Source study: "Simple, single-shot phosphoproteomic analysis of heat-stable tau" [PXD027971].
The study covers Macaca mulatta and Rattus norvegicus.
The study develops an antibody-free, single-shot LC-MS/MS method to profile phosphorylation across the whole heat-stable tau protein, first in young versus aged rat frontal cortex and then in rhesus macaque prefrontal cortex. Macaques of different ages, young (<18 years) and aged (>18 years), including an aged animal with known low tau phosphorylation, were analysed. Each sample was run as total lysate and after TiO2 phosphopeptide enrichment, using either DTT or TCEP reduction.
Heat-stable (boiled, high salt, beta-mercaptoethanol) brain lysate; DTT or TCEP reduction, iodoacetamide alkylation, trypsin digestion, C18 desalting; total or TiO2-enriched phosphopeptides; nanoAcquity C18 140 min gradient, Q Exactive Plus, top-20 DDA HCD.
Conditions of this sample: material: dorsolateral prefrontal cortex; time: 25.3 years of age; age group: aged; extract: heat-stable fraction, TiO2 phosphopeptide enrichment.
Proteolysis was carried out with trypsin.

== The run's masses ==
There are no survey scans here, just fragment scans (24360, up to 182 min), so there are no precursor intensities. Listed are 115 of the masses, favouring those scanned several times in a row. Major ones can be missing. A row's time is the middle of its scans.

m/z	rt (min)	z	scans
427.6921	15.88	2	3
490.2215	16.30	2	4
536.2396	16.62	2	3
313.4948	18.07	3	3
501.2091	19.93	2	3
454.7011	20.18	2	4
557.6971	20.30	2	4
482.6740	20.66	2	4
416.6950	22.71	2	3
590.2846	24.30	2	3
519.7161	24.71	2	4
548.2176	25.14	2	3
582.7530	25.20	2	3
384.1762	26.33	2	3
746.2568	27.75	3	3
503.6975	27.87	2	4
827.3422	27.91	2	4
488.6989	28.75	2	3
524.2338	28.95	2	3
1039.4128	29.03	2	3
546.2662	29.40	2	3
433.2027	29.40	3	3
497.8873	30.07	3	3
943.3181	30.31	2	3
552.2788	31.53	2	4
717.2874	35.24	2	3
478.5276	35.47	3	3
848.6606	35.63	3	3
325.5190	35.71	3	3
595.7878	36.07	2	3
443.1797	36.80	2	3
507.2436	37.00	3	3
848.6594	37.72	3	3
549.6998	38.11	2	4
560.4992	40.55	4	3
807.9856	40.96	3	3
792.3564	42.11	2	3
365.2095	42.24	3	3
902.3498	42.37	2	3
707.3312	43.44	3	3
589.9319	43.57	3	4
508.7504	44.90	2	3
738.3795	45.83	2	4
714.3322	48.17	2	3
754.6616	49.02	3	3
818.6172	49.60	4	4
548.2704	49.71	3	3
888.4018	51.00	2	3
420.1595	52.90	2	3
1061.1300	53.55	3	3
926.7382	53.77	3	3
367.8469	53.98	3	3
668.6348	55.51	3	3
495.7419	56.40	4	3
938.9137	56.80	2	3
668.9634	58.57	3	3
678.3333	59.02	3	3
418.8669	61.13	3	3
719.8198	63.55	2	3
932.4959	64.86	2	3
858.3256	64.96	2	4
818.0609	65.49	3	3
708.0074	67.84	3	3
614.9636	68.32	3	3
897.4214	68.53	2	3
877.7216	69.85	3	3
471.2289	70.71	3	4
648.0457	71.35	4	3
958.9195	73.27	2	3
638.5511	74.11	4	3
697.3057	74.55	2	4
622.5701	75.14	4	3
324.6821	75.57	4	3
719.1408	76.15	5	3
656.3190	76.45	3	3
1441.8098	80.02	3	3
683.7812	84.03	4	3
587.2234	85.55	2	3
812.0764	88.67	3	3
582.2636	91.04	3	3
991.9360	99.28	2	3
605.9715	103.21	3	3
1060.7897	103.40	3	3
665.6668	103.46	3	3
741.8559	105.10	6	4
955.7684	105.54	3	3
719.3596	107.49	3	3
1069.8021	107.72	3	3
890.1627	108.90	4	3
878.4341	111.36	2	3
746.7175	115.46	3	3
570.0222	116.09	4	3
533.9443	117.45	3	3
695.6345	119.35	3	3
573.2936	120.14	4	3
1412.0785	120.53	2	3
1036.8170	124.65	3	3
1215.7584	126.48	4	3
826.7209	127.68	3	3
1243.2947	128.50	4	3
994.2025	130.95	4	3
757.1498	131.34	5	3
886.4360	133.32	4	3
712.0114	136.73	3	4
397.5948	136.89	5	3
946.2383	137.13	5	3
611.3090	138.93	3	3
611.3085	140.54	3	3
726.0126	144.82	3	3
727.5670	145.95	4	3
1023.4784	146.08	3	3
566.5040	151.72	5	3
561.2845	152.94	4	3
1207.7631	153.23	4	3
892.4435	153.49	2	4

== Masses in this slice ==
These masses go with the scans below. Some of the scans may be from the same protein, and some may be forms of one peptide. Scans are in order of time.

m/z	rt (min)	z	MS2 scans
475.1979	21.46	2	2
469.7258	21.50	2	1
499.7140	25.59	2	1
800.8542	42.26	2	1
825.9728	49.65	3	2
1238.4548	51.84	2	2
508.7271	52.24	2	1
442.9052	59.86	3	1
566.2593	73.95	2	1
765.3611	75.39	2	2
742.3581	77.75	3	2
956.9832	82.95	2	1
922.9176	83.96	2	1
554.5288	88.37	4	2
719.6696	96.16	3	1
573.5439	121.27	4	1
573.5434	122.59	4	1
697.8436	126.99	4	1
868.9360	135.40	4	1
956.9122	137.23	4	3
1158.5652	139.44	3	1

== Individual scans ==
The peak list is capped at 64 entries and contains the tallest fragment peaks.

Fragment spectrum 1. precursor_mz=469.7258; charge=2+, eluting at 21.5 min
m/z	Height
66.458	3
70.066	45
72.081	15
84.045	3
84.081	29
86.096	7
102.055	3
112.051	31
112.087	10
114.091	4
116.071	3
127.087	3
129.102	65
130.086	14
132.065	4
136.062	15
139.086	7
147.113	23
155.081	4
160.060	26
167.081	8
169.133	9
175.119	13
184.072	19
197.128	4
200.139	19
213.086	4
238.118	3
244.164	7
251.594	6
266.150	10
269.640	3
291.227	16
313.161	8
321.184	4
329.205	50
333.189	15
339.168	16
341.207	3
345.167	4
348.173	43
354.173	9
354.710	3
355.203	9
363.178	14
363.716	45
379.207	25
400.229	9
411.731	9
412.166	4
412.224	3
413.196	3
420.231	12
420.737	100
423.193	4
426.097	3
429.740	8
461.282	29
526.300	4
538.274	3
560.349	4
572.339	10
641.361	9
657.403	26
Ion assignments: 175.119 y1 +R, 333.189 y3 +AS, 461.282 y4 +K, 560.349 y5 +V, 657.403 y6 +P, 329.205 y6++, 363.716 y7-H3PO4++, 184.072 b3-H3PO4, 420.737 precursor-H3PO4++, 70.066 Imm-P, 72.081 Imm-V, 84.081 Imm-K-NH3, 112.087 Imm-R-NH3
Proposed sequence: GGS(+79.97)PVKASR
Reliability: firm
Runners-up: none close

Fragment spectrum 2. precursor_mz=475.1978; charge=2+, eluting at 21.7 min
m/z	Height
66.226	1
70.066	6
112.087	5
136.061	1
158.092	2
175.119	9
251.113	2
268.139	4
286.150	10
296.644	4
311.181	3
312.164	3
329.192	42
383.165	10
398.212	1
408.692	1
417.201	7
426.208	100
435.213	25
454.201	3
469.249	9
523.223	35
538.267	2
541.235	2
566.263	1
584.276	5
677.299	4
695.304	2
Ion assignments: 175.119 y1 +R, 329.192 y3 +PG, 268.139 b2 +(-17.03)-QR, 383.165 b3 +D, 454.201 b4 +A, 158.092 y1-NH3, 311.181 y3-H2O, 312.164 y3-NH3, 398.212 y4-H3PO4, 469.249 y5-H3PO4, 584.276 y6-H3PO4, 251.113 b2-NH3, 523.223 b5-H3PO4, 677.299 b7-H3PO4, 426.208 precursor-H3PO4++, 70.066 Imm-P, 112.087 Imm-R-NH3
Proposed sequence: (-17.03)-QRDAS(+79.97)PGR
Reliability: firm
Runners-up: none close

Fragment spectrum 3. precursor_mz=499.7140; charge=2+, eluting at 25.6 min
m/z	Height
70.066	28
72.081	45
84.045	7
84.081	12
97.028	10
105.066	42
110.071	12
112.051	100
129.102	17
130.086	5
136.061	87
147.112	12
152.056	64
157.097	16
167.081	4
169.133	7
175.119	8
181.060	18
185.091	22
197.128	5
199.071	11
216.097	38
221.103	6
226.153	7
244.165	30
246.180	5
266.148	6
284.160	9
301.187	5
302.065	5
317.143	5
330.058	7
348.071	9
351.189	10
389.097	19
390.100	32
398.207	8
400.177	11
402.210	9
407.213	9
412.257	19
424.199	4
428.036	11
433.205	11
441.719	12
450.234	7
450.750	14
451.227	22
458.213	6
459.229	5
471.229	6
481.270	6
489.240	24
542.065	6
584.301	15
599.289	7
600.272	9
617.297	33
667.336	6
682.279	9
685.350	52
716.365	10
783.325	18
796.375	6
Ion assignments: 147.112 y1 +K, 244.165 y2 +P, 682.279 y6, 783.325 y7 +T, 216.097 b2 +SQ, 317.143 b3 +T, 129.102 y1-H2O, 130.086 y1-NH3, 226.153 y2-H2O, 412.257 y4-H3PO4, 584.301 y6-H3PO4, 685.350 y7-H3PO4, 199.071 b2-NH3, 70.066 Imm-P, 72.081 Imm-V, 84.045 Imm-Q-NH3, 84.081 Imm-K-NH3
Proposed sequence: SQTGDVS(+79.97)PK
Reliability: firm
Runners-up: none close

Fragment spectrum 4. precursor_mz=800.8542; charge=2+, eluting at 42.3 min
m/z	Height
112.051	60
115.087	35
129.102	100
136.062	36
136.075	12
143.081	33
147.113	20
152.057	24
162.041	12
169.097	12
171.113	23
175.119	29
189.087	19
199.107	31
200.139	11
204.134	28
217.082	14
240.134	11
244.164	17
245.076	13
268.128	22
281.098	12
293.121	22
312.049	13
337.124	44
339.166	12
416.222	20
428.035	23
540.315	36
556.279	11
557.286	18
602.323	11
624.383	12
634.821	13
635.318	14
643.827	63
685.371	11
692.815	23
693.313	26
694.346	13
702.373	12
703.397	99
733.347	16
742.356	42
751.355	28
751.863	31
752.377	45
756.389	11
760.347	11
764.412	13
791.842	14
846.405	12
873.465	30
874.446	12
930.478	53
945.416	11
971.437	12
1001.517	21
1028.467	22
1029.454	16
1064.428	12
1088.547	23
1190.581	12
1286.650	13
Ion assignments: 147.113 y1 +K, 204.134 y2 +G, 760.347 y6, 971.437 y8 +PN, 1028.467 y9 +G, 692.815 y13++, 217.082 b2 +DT, 129.102 y1-H2O, 873.465 y8-H3PO4, 930.478 y9-H3PO4, 1001.517 y10-H3PO4, 1088.547 y11-H3PO4, 1286.650 y13-H3PO4, 643.827 y13-H3PO4++, 694.346 y14-H3PO4++, 189.087 a2, 751.863 precursor-H3PO4++, 791.842 precursor-H2O++, 693.313 y13++ M+1
Proposed sequence: DTPTSAGPNS(+79.97)FNKGK
Reliability: firm
Runners-up: none close

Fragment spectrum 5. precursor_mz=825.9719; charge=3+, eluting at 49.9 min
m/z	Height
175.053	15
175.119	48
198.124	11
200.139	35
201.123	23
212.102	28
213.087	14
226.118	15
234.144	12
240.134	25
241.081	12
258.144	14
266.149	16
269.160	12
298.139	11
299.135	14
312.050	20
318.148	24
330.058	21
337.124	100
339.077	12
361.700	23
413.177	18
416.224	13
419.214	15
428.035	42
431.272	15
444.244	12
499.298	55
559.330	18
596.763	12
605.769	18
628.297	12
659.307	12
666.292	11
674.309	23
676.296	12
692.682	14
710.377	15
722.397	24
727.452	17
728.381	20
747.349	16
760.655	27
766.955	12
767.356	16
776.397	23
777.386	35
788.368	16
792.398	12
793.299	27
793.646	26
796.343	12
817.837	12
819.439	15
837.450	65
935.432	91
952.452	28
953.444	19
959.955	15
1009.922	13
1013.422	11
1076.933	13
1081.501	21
Ion assignments: 175.119 y1 +R, 431.272 y3 +QK, 559.330 y4 +Q, 722.397 y5 +Y, 361.700 y5++, 419.214 y6++ +D, 952.452 y7 +D, 605.769 y9++ +EE, 444.244 b4, 596.763 y9-H2O++, 198.124 b2-H2O, 628.297 b6-H3PO4
Proposed sequence: KSLDS(+79.97)DES(+79.97)EDEEDDYQQKR
Reliability: good
Runners-up: KS(+79.97)LDSDES(+79.97)EDEEDDYQQKR - speculative

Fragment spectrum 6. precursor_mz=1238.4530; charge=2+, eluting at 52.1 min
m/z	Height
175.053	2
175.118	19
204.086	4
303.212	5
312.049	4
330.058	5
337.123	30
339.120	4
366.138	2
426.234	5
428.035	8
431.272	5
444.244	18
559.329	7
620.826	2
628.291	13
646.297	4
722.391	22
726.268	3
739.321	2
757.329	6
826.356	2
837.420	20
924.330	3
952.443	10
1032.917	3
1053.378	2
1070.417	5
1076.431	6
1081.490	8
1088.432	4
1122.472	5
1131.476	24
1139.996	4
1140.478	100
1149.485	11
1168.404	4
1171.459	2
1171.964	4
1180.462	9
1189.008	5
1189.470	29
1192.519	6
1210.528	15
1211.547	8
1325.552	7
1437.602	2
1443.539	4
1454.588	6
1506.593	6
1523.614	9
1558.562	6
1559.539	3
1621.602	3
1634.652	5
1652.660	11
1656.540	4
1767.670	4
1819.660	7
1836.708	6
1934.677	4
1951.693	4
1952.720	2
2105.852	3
The same neutral mass as scan 5, in a different charge state, but 2 min later. The peaks in common include scan 5's b4, y1, y3, y4, y5 and y7.
Ion assignments: 175.118 y1 +R, 303.212 y2 +K, 431.272 y3 +Q, 559.329 y4 +Q, 722.391 y5 +Y, 837.420 y6 +D, 952.443 y7 +D, 1081.490 y8 +E, 1210.528 y9 +E, 1325.552 y10 +D, 1454.588 y11 +E, 1621.602 y12 +S(+79.97), 444.244 b4, 726.268 b6 +S(+79.97)D, 1192.519 y9-H2O, 1523.614 y12-H3PO4, 1652.660 y13-H3PO4, 1767.670 y14-H3PO4, 1934.677 y15-H3PO4, 426.234 b4-H2O, 628.291 b6-H3PO4, 757.329 b7-H3PO4, 924.330 b8-H3PO4, 1053.378 b9-H3PO4, 1168.404 b10-H3PO4, 1656.540 b14-H3PO4, 1189.470 precursor-H3PO4++
Proposed sequence: KSLDS(+79.97)DES(+79.97)EDEEDDYQQKR
Reliability: good
Runners-up: none close

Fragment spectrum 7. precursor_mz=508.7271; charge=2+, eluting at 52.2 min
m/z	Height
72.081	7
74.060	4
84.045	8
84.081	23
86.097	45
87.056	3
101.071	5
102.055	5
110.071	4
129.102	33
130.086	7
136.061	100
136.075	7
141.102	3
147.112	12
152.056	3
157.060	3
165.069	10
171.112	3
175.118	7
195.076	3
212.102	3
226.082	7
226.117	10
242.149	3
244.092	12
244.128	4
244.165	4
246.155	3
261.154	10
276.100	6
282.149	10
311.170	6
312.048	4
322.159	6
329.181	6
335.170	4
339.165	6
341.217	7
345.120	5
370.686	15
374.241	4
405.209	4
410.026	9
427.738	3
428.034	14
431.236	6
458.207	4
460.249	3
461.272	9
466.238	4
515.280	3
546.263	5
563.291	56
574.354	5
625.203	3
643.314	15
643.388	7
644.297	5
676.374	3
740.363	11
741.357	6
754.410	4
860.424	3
Ion assignments: 147.112 y1 +K, 261.154 y2 +N, 374.241 y3 +L, 461.272 y4 +S, 574.354 y5 +L, 741.357 y6 +S(+79.97), 276.100 b2 +M(+15.99)Q, 129.102 y1-H2O, 130.086 y1-NH3, 244.128 y2-NH3, 212.102 b2-CH4SO, 345.120 b3-H3PO4, 458.207 b4-H3PO4, 625.203 b5-H2O, 84.045 Imm-Q-NH3, 84.081 Imm-K-NH3, 86.097 Imm-L/I, 87.056 Imm-N, 101.071 Imm-Q
Proposed sequence: M(+15.99)QS(+79.97)LSLNK
Reliability: firm
Runners-up: none close

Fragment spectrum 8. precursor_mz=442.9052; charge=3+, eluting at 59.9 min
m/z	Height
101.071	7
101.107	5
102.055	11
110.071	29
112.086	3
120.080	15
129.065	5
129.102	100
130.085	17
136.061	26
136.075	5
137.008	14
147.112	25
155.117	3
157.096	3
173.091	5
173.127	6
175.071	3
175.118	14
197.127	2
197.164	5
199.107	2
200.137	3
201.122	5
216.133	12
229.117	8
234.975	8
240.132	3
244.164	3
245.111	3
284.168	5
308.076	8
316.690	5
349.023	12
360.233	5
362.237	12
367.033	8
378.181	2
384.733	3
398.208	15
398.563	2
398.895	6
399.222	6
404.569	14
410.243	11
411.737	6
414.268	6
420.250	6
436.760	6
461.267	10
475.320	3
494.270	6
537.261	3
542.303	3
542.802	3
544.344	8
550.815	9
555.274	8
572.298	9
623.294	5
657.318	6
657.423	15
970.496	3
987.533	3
Ion assignments: 147.112 y1 +K, 362.237 y3 +SK, 475.320 y4 +L, 970.496 y8, 572.298 b5, 129.102 y1-H2O, 130.085 y1-NH3, 544.344 y5-H3PO4, 657.423 y6-H3PO4, 436.760 y8-H3PO4++, 987.533 y9-H3PO4, 494.270 y9-H3PO4++, 550.815 y10-H3PO4++, 555.274 b5-NH3, 101.107 a1, 410.243 precursor-H3PO4+++, 101.071 Imm-Q
Proposed sequence: KLDSQIS(+79.97)LSKK
Reliability: firm
Runners-up: none close

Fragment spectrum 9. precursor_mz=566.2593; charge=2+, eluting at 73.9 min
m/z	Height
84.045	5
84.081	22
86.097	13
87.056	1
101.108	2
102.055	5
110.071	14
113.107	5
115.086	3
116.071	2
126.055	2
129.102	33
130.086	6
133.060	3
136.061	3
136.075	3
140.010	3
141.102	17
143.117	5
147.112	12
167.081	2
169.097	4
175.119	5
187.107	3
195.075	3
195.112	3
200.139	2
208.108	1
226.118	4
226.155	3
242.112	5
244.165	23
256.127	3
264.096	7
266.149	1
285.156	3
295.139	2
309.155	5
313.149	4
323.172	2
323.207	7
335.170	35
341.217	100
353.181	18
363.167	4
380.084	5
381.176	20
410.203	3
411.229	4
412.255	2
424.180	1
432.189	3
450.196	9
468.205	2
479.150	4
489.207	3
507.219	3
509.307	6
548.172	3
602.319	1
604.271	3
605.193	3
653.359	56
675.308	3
Ion assignments: 147.112 y1 +K, 244.165 y2 +P, 341.217 y3 +P, 412.255 y4 +A, 509.307 y5 +P, 653.359 y7 +SG, 380.084 b3 +(-17.03)-QTS(+79.97), 479.150 b4 +V, 129.102 y1-H2O, 130.086 y1-NH3, 226.155 y2-H2O, 323.207 y3-H2O, 411.229 y9-H3PO4++, 195.075 b2-H2O, 381.176 b4-H3PO4, 468.205 b5-H3PO4, 548.172 b5-H2O, 605.193 b6-H2O, 84.045 a1, 141.102 internal PA-CO, 169.097 internal PA, 187.107 internal VS, 195.112 internal PP, 226.118 internal GPA, 242.112 internal SGP, 266.149 internal PAP, 313.149 internal SGPA, 323.172 internal GPAP, 84.081 Imm-K-NH3, 101.108 Imm-K
Proposed sequence: (-17.03)-QTS(+79.97)VSGPAPPK
Reliability: fair
Runners-up: (-17.03)-QT(+79.97)SVSGPAPPK - speculative

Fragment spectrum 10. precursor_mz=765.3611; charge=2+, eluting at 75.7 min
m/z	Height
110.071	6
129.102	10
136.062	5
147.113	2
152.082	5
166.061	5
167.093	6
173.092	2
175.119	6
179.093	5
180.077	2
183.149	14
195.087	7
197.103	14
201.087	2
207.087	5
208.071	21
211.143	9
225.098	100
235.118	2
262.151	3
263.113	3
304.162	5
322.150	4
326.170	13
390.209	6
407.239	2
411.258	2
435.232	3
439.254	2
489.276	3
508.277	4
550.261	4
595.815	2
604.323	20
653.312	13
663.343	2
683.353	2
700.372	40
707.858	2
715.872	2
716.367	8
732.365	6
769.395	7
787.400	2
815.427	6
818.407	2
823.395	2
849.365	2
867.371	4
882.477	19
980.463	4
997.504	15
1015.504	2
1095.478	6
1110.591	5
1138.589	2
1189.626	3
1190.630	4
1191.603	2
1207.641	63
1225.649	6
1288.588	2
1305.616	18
Ion assignments: 175.119 y1 +R, 262.151 y2 +S, 390.209 y3 +Q, 489.276 y4 +V, 700.372 y6 +PN, 867.371 y7 +S(+79.97), 1095.478 y9 +DL, 1305.616 y11 +PL, 653.312 y11++, 225.098 b2 +SH, 322.150 b3 +P, 435.232 b4 +L, 550.261 b5 +D, 663.343 b6 +L, 769.395 y7-H3PO4, 849.365 y7-H2O, 882.477 y8-H3PO4, 997.504 y9-H3PO4, 1110.591 y10-H3PO4, 1207.641 y11-H3PO4, 1288.588 y11-NH3, 604.323 y11-H3PO4++, 207.087 b2-H2O, 732.365 b7-H3PO4, 197.103 a2, 407.239 a4, 716.367 precursor-H3PO4++, 183.149 internal PL-CO, 211.143 internal PL, 235.118 internal HP, 326.170 internal PLD, 439.254 internal PLDL, 110.071 Imm-H
Proposed sequence: SHPLDLS(+79.97)PNVQSR
Reliability: firm
Runners-up: none close

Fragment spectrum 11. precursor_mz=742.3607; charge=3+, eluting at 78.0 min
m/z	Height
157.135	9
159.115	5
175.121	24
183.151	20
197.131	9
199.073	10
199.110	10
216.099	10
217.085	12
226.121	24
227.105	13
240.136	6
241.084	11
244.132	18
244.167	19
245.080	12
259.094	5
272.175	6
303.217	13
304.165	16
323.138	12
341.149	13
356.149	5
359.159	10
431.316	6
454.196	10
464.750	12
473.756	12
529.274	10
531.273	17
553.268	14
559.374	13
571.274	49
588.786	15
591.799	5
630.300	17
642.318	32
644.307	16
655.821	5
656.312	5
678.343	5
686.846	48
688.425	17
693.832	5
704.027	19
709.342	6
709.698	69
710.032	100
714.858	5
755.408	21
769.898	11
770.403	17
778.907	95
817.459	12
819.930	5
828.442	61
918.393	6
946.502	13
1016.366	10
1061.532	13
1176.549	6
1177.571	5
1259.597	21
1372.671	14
Ion assignments: nothing assigned
Proposed sequence: none found

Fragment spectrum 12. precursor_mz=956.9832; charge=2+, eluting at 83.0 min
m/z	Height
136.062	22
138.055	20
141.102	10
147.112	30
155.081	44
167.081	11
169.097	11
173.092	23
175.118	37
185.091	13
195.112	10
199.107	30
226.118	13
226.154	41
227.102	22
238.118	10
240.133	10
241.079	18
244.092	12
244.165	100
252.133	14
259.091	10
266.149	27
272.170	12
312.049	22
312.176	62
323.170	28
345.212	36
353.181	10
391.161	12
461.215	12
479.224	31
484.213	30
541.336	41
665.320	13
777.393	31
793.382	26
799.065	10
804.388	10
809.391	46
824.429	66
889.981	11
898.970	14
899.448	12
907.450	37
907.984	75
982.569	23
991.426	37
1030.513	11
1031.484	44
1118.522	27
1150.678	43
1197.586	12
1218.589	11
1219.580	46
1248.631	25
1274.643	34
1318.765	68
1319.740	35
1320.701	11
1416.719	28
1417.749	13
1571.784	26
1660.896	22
Ion assignments: 147.112 y1 +K, 244.165 y2 +P, 345.212 y3 +T, 541.336 y5 +PV, 1248.631 y11, 1416.719 y13 +PA, 155.081 b2 +GP, 252.133 b3 +P, 323.170 b4 +A, 665.320 b8, 226.154 y2-H2O, 982.569 y9-H3PO4, 1660.896 y17-H3PO4, 479.224 b6-H2O, 1274.643 b14-H3PO4, 907.984 precursor-H3PO4++, 240.133 internal APA, 266.149 internal PPA, 353.181 internal PPAS
Proposed sequence: GPPASSPAPAPKFS(+79.97)PVTPK
Reliability: firm
Runners-up: none close

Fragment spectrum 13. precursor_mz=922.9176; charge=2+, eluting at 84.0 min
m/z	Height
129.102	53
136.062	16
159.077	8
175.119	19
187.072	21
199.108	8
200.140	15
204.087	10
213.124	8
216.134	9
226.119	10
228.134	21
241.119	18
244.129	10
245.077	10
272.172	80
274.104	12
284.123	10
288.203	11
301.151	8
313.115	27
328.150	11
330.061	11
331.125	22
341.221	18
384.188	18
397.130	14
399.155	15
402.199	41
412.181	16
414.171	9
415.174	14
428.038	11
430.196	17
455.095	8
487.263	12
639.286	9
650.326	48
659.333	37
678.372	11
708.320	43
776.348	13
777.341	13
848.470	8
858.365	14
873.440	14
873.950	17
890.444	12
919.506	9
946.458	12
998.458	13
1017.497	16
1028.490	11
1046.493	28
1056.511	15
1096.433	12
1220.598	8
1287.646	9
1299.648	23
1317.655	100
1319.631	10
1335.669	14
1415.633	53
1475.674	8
Ion assignments: 175.119 y1 +R, 272.172 y2 +P, 639.286 y5 +LSS(+79.97), 776.348 y6 +H, 946.458 y8 +GL, 1017.497 y9 +A, 1415.633 y13, 708.320 y13++, 187.072 b2 +GE, 274.104 b3 +S, 331.125 b4 +G, 430.196 b5 +V, 1319.631 b14, 678.372 y6-H3PO4, 848.470 y8-H3PO4, 919.506 y9-H3PO4, 1220.598 y12-H3PO4, 1317.655 y13-H3PO4, 659.333 y13-H3PO4++, 313.115 b4-H2O, 412.181 b5-H2O, 1475.674 b16-H3PO4, 159.077 a2, 402.199 a5, 226.119 internal SGV-H2O, 244.129 internal SGV, 245.077 internal ED, 284.123 internal PGE, 399.155 internal PGED
Proposed sequence: GESGVPGEDAGLHLSS(+79.97)PR
Reliability: good
Runners-up: none close

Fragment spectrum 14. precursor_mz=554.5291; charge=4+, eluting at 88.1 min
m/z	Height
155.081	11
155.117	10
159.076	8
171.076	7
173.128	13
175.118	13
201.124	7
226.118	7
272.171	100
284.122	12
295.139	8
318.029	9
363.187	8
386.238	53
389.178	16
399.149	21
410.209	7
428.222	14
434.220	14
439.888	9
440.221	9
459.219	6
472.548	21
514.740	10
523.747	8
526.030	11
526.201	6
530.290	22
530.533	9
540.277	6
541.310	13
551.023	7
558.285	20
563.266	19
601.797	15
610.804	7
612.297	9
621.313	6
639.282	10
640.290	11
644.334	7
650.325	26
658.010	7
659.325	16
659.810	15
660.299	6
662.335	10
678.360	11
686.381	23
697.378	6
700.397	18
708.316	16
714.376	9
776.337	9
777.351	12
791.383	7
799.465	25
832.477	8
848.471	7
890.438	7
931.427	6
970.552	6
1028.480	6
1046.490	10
Ion assignments: 175.118 y1 +R, 272.171 y2 +P, 526.201 y4 +SS(+79.97), 639.282 y5 +L, 776.337 y6 +H, 708.316 y13++, 472.548 y13+++, 700.397 b7, 799.465 b8 +V, 428.222 y4-H3PO4, 541.310 y5-H3PO4, 678.360 y6-H3PO4, 848.471 y8-H3PO4, 610.804 y12-H3PO4++, 659.325 y13-H3PO4++, 777.351 y15-H2O++, 284.122 internal PGE, 399.149 internal PGED, 640.290 y5 M+1
Proposed sequence: LKKGESGVPGEDAGLHLSS(+79.97)PR isolated at M+1
Reliability: fair
Runners-up: LKKGESGVPGEDAGLHLS(+79.97)SPR isolated at M+1 - speculative

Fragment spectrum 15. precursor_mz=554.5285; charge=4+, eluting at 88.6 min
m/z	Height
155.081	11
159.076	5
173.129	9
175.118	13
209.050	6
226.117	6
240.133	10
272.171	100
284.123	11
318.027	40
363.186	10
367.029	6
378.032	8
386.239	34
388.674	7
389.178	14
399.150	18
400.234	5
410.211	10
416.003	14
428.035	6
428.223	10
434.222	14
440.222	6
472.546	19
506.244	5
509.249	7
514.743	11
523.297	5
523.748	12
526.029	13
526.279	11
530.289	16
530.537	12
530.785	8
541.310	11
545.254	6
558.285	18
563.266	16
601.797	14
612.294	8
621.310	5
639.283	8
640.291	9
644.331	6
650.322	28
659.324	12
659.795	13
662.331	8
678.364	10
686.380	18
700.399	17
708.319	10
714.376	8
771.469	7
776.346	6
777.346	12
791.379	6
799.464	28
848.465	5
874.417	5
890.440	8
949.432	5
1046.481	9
Ion assignments: 175.118 y1 +R, 272.171 y2 +P, 639.283 y5 +LSS(+79.97), 776.346 y6 +H, 388.674 y6++, 509.249 y9++ +AGL, 659.795 y12++ +GED, 708.319 y13++ +P, 472.546 y13+++, 700.399 b7, 799.464 b8 +V, 400.234 b8++, 428.223 y4-H3PO4, 541.310 y5-H3PO4, 678.364 y6-H3PO4, 848.465 y8-H3PO4, 659.324 y13-H3PO4++, 777.346 y15-H2O++, 771.469 a8, 284.123 internal PGE, 399.150 internal PGED, 389.178 y6++ M+1, 640.291 y5 M+1
Proposed sequence: LKKGESGVPGEDAGLHLSS(+79.97)PR isolated at M+1
Reliability: good
Runners-up: LKKGESGVPGEDAGLHLS(+79.97)SPR isolated at M+1 - speculative

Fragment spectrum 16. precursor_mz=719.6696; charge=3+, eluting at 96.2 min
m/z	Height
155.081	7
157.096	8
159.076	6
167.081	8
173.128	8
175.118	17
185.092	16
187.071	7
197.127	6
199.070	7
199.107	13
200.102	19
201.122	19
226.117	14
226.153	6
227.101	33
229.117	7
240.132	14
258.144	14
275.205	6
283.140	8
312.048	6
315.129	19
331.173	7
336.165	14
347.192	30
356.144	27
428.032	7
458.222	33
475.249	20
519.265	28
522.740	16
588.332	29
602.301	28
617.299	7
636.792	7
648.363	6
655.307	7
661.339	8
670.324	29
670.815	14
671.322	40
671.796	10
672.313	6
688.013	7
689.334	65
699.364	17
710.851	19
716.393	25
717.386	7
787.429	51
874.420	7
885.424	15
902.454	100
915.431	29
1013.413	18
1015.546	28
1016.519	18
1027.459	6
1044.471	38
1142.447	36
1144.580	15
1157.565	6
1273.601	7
Ion assignments: 347.192 y3 +AEK, 475.249 y4 +Q, 588.332 y5 +L, 716.393 y6 +Q, 787.429 y7 +A, 902.454 y8 +D, 1015.546 y9 +I, 1144.580 y10 +E, 519.265 b4, 1013.413 b8, 1142.447 b9 +E, 258.144 y2-H2O, 458.222 y4-NH3, 699.364 y6-NH3, 885.424 y8-NH3, 602.301 b5-H2O, 689.334 b6-H3PO4, 915.431 b8-H3PO4, 1044.471 b9-H3PO4, 522.740 b9-H3PO4++, 636.792 b11-H3PO4++, 672.313 b12-H3PO4++, 159.076 internal DA-CO, 187.071 internal DA, 199.107 internal PE-CO, 200.102 internal AQ, 201.122 internal ID-CO, 227.101 internal PE, 229.117 internal ID, 315.129 internal DAQ, 356.144 internal PEE
Proposed sequence: ARQYTS(+79.97)PEEIDAQLQAEK
Reliability: fair
Runners-up: ARQYT(+79.97)SPEEIDAQLQAEK - speculative

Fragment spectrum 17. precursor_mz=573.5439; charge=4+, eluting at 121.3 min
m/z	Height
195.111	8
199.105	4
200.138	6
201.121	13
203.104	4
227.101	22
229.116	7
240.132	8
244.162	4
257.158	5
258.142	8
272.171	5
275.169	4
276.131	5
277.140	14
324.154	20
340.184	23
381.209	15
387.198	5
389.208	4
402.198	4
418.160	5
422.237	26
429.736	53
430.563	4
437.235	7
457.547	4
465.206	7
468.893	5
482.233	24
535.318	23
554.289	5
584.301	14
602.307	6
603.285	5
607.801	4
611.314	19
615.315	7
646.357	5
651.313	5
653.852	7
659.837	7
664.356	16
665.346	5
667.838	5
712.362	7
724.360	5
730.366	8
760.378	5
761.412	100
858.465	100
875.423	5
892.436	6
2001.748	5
Ion assignments: 275.169 y2 +QK, 422.237 y3 +F, 535.318 y4 +I, 664.356 y5 +E, 761.412 y6 +P, 381.209 y6++, 858.465 y7 +P, 429.736 y7++, 482.233 b4, 257.158 y2-H2O, 258.142 y2-NH3, 646.357 y5-H2O, 465.206 b4-NH3, 892.436 b8-H3PO4, 554.289 b10-H3PO4++, 611.314 b11-H3PO4++, 195.111 internal PP, 199.105 internal PE-CO, 201.121 internal ID-CO, 227.101 internal PE, 229.116 internal ID, 276.131 internal FQ, 324.154 internal PPE, 340.184 internal PEI, 437.235 internal IPPE, 584.301 internal PPEIF, 712.362 internal PPEIFQ
Proposed sequence: KTDHLS(+79.97)IDKSNIPPEIFQK isolated at M+1
Reliability: good
Runners-up: KTDHLSIDKS(+79.97)NIPPEIFQK isolated at M+1 - speculative

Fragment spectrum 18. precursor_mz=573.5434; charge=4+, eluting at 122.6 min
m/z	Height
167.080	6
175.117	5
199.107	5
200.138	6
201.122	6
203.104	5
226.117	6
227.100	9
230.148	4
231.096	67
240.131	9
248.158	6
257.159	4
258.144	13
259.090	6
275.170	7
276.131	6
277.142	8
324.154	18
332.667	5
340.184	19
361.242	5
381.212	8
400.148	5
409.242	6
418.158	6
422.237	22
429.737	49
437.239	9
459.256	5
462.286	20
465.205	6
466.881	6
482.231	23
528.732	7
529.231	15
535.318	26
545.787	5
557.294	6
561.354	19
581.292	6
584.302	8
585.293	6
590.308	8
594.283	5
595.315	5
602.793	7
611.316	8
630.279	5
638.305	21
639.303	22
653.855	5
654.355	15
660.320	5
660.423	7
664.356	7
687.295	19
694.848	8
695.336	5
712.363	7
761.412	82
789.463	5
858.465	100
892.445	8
Ion assignments: 275.170 y2 +QK, 422.237 y3 +F, 535.318 y4 +I, 664.356 y5 +E, 761.412 y6 +P, 381.212 y6++, 858.465 y7 +P, 429.737 y7++, 230.148 b2 +KT, 482.231 b4 +DH, 595.315 b5 +L, 199.107 b5+++, 257.159 y2-H2O, 258.144 y2-NH3, 465.205 b4-NH3, 332.667 b6-H3PO4++, 892.445 b8-H3PO4, 611.316 b11-H3PO4++, 227.100 internal PE, 276.131 internal FQ, 324.154 internal PPE, 340.184 internal PEI, 437.239 internal IPPE, 584.302 internal PPEIF, 712.363 internal PPEIFQ
Proposed sequence: KTDHLS(+79.97)IDKSNIPPEIFQK isolated at M+1
Reliability: good
Runners-up: KTDHLSIDKS(+79.97)NIPPEIFQK isolated at M+1 - speculative

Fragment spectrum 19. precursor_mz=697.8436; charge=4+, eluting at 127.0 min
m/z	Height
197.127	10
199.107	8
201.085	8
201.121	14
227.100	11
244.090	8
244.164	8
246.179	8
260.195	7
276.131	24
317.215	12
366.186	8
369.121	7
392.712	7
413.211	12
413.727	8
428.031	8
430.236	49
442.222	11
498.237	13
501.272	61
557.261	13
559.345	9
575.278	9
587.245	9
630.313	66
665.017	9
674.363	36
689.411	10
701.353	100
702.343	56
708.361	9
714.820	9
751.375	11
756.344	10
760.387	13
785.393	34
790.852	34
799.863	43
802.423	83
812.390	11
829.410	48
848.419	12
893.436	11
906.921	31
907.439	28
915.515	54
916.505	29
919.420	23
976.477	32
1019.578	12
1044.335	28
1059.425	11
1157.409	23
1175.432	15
Ion assignments: 430.236 y4, 501.272 y5 +A, 630.313 y6 +E, 701.353 y7 +A, 829.410 y8 +Q, 976.477 y9 +F, 919.420 b8, 557.261 b10++ +HG, 714.820 b13++ +LSD, 906.921 b17++, 413.211 y4-NH3, 812.390 y8-NH3, 498.237 b5-H3PO4, 708.361 b7-H3PO4, 756.344 b14-H2O++, 799.863 b15-H2O++, 197.127 internal PV, 201.085 internal AE, 201.121 internal LS, 276.131 internal FQ
Proposed sequence: RSNS(+79.97)APLIHGLSDTSPVFQAEAPSAR
Reliability: tentative
Runners-up: RS(+79.97)NSAPLIHGLSDTSPVFQAEAPSAR - speculative

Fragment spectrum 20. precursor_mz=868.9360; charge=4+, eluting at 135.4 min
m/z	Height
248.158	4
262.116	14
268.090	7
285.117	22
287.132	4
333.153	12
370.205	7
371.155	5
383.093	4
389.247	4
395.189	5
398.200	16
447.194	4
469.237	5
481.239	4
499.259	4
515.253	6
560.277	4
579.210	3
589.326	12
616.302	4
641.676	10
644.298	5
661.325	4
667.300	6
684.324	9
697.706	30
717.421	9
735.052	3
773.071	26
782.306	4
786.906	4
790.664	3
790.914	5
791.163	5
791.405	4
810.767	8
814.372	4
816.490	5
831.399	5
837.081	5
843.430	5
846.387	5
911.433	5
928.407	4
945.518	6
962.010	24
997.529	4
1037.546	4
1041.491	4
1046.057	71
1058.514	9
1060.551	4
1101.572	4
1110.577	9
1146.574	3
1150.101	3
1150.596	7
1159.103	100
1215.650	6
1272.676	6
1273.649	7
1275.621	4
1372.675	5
Ion assignments: 389.247 y3 +TIR, 589.326 y5 +AE, 717.421 y6 +K, 816.490 y7 +V, 1060.551 y9 +DE, 786.906 y14++, 962.010 y17++ +PPR, 641.676 y17+++, 997.529 y18++ +A, 1046.057 y19++ +P, 697.706 y19+++, 1110.577 y20++ +E, 1159.103 y21++ +P, 773.071 y21+++, 1215.650 y22++ +L, 810.767 y22+++, 1272.676 y23++ +N, 383.093 b3 +S(+79.97)QS, 782.306 b7, 1037.546 y19-NH3++, 1101.572 y20-H2O++, 1150.101 y21-H2O++, 1150.596 y21-NH3++, 285.117 b3-H3PO4, 398.200 b4-H3PO4, 579.210 b5-H2O, 684.324 b7-H3PO4, 831.399 b8-H3PO4, 1058.514 b10-H3PO4, 262.116 internal FN, 287.132 internal TNA, 333.153 internal NAF, 395.189 internal PEPA, 447.194 internal NAFN
Proposed sequence: S(+79.97)QSLTNAFNLPEPAPPRPSLSQDEVKAETIR
Reliability: tentative
Runners-up: SQS(+79.97)LTNAFNLPEPAPPRPSLSQDEVKAETIR - tentative

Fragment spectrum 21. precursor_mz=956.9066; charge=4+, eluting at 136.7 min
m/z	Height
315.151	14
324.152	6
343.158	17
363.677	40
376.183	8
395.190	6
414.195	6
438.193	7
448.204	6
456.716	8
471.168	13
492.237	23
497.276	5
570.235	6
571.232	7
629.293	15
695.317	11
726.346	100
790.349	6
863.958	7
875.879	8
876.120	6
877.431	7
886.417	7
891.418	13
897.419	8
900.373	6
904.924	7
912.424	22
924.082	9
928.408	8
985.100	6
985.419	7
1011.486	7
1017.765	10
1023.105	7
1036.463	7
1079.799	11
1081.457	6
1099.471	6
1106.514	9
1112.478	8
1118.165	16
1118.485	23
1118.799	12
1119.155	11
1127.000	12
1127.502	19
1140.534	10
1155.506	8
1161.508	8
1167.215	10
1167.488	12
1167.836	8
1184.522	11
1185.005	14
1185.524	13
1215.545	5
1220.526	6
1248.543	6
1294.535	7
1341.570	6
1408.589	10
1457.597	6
Ion assignments: 492.237 y4, 629.293 y5 +H, 315.151 y5++, 726.346 y6 +P, 363.677 y6++, 912.424 y7 +W, 456.716 y7++, 1011.486 y8 +V, 1140.534 y9 +E, 904.924 y15++, 1127.000 y19++, 1184.522 y20++ +D, 376.183 b3 +DLF, 448.204 y7-NH3++, 1118.485 y19-NH3++, 1127.502 y19++ M+1
Proposed sequence: DLFNGLDS(+79.97)EEEKDGEEEVRPSNDEVWPHSTER
Reliability: good
Runners-up: none close

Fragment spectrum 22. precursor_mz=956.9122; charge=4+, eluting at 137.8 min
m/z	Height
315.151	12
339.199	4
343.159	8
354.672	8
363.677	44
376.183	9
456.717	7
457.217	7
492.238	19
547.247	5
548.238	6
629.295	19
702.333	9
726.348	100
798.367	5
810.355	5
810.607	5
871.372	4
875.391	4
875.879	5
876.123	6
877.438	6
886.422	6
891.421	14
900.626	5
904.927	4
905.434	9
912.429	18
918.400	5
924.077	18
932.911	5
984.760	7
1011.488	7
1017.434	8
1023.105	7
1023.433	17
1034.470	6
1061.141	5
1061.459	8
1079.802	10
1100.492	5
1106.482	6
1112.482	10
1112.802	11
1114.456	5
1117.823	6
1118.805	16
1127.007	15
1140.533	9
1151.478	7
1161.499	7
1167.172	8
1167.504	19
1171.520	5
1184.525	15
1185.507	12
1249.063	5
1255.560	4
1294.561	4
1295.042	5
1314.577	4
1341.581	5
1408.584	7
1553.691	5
Same precursor as scan 21. Shared peaks include scan 21's y6++, y7, y7++, y8, y9, y15++, y19++ and y20++.
Ion assignments: 492.238 y4, 629.295 y5 +H, 315.151 y5++, 726.348 y6 +P, 363.677 y6++, 912.429 y7 +W, 456.717 y7++, 1011.488 y8 +V, 1140.533 y9 +E, 1255.560 y10 +D, 1553.691 y13 +PSN, 904.927 y15++ +VR, 1127.007 y19++, 1184.525 y20++ +D, 1017.434 y25+++, 376.183 b3 +DLF, 547.247 b5 +NG, 354.672 y6-H2O++, 457.217 y7++ M+1, 905.434 y15++ M+1
Proposed sequence: DLFNGLDS(+79.97)EEEKDGEEEVRPSNDEVWPHSTER
Reliability: firm
Runners-up: none close

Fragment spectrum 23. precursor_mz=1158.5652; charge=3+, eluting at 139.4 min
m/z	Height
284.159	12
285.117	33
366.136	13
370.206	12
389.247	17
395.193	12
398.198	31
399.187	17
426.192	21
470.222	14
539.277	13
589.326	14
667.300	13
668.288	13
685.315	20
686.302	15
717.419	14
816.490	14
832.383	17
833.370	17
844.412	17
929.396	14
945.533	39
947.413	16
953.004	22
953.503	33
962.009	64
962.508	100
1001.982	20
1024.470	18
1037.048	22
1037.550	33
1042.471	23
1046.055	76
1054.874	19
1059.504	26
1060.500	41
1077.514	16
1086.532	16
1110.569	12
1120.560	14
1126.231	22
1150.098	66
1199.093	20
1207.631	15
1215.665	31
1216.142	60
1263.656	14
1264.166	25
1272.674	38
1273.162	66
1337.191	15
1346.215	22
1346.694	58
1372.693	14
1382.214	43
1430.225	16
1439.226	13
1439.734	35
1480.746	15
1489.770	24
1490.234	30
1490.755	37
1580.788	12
Ion assignments: 389.247 y3 +TIR, 589.326 y5 +AE, 717.419 y6 +K, 816.490 y7 +V, 945.533 y8 +E, 962.009 y17++, 1046.055 y19++ +PA, 1110.569 y20++ +E, 1273.162 y23++ +N(+0.98)LP, 1346.694 y24++ +F, 1382.214 y25++ +A, 1439.226 y26++ +N, 953.004 y17-H2O++, 953.503 y17-NH3++, 1037.048 y19-H2O++, 1037.550 y19-NH3++, 1150.098 y21-H2O++, 1264.166 y23-H2O++, 1430.225 y26-H2O++, 1480.746 y27-H3PO4++, 1580.788 y29-H3PO4++, 285.117 b3-H2O, 398.198 b4-H2O, 399.187 b4-NH3, 1059.504 b10-H3PO4, 395.193 internal PEPA, 962.508 y17++ M+1, 1439.734 y26++ M+1
Proposed sequence: SQSLT(+79.97)NAFN(+0.98)LPEPAPPRPSLSQDEVKAETIR
Reliability: fair
Runners-up: SQSLT(+79.97)N(+0.98)AFNLPEPAPPRPSLSQDEVKAETIR - speculative

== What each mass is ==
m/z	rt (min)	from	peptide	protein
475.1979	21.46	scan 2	(-17.03)-QRDAS(+79.97)PGR	SYN1
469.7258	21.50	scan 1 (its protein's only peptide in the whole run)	GGS(+79.97)PVKASR	MOBP (rests on one peptide)
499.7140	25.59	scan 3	SQTGDVS(+79.97)PK	130 kDa phosphatidylinositol 4,5-biphosphate-dependent ARF1 GTPase-activating protein (G7N047)
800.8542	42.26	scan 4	DTPTSAGPNS(+79.97)FNKGK	PCNP
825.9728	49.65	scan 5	KSLDS(+79.97)DES(+79.97)EDEEDDYQQKR (site uncertain)	PDAP1
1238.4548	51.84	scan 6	KSLDS(+79.97)DES(+79.97)EDEEDDYQQKR	PDAP1
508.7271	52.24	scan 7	M(+15.99)QS(+79.97)LSLNK	PDAP1
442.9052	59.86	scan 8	KLDSQIS(+79.97)LSKK	LYSMD1
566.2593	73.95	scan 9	(-17.03)-QTS(+79.97)VSGPAPPK (site uncertain)	SYN1
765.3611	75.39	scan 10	SHPLDLS(+79.97)PNVQSR	130 kDa phosphatidylinositol 4,5-biphosphate-dependent ARF1 GTPase-activating protein (G7N047)
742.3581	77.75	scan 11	not assigned	-
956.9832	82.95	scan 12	GPPASSPAPAPKFS(+79.97)PVTPK	ZYX
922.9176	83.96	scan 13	GESGVPGEDAGLHLSS(+79.97)PR	LYSMD1
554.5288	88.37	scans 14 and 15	LKKGESGVPGEDAGLHLSS(+79.97)PR isolated at M+1 (site uncertain)	LYSMD1
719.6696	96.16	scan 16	ARQYTS(+79.97)PEEIDAQLQAEK (site uncertain)	PDAP1
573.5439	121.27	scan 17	KTDHLS(+79.97)IDKSNIPPEIFQK isolated at M+1 (site uncertain)	130 kDa phosphatidylinositol 4,5-biphosphate-dependent ARF1 GTPase-activating protein (G7N047)
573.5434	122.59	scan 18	KTDHLS(+79.97)IDKSNIPPEIFQK isolated at M+1 (site uncertain)	130 kDa phosphatidylinositol 4,5-biphosphate-dependent ARF1 GTPase-activating protein (G7N047)
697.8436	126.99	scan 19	RSNS(+79.97)APLIHGLSDTSPVFQAEAPSAR (site uncertain)	FAM122A
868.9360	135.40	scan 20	S(+79.97)QSLTNAFNLPEPAPPRPSLSQDEVKAETIR (site uncertain)	SYN1
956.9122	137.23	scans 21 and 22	DLFNGLDS(+79.97)EEEKDGEEEVRPSNDEVWPHSTER	LYSMD1
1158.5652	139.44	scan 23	SQSLT(+79.97)NAFN(+0.98)LPEPAPPRPSLSQDEVKAETIR (uncertain)	SYN1

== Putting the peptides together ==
- Scans 2, 9, 20 and 23: 3 peptides of Synapsin-1 (SYN1, H9EU66). These scans cover residues 423-430, 566-576 and 663-693 of its 705 residues.
- Scans 3, 10, 17 and 18: 3 peptides of 130 kDa phosphatidylinositol 4,5-biphosphate-dependent ARF1 GTPase-activating protein (EGK_19281, G7N047). These scans cover residues 905-923, 1002-1010 and 1021-1033 of its 1129 residues.
- Scans 5, 6, 7 and 16: 3 peptides of PDGFA associated protein 1 (PDAP1, F7BKG0). These scans cover residues 24-41, 66-84 and 184-191 of its 191 residues.
- Scans 8, 13, 14, 15, 21 and 22: 4 peptides of LysM and putative peptidoglycan-binding domain-containing protein 1 (LYSMD1, H9Z8T1). These scans cover residues 92-123, 160-170 and 176-196 of its 227 residues.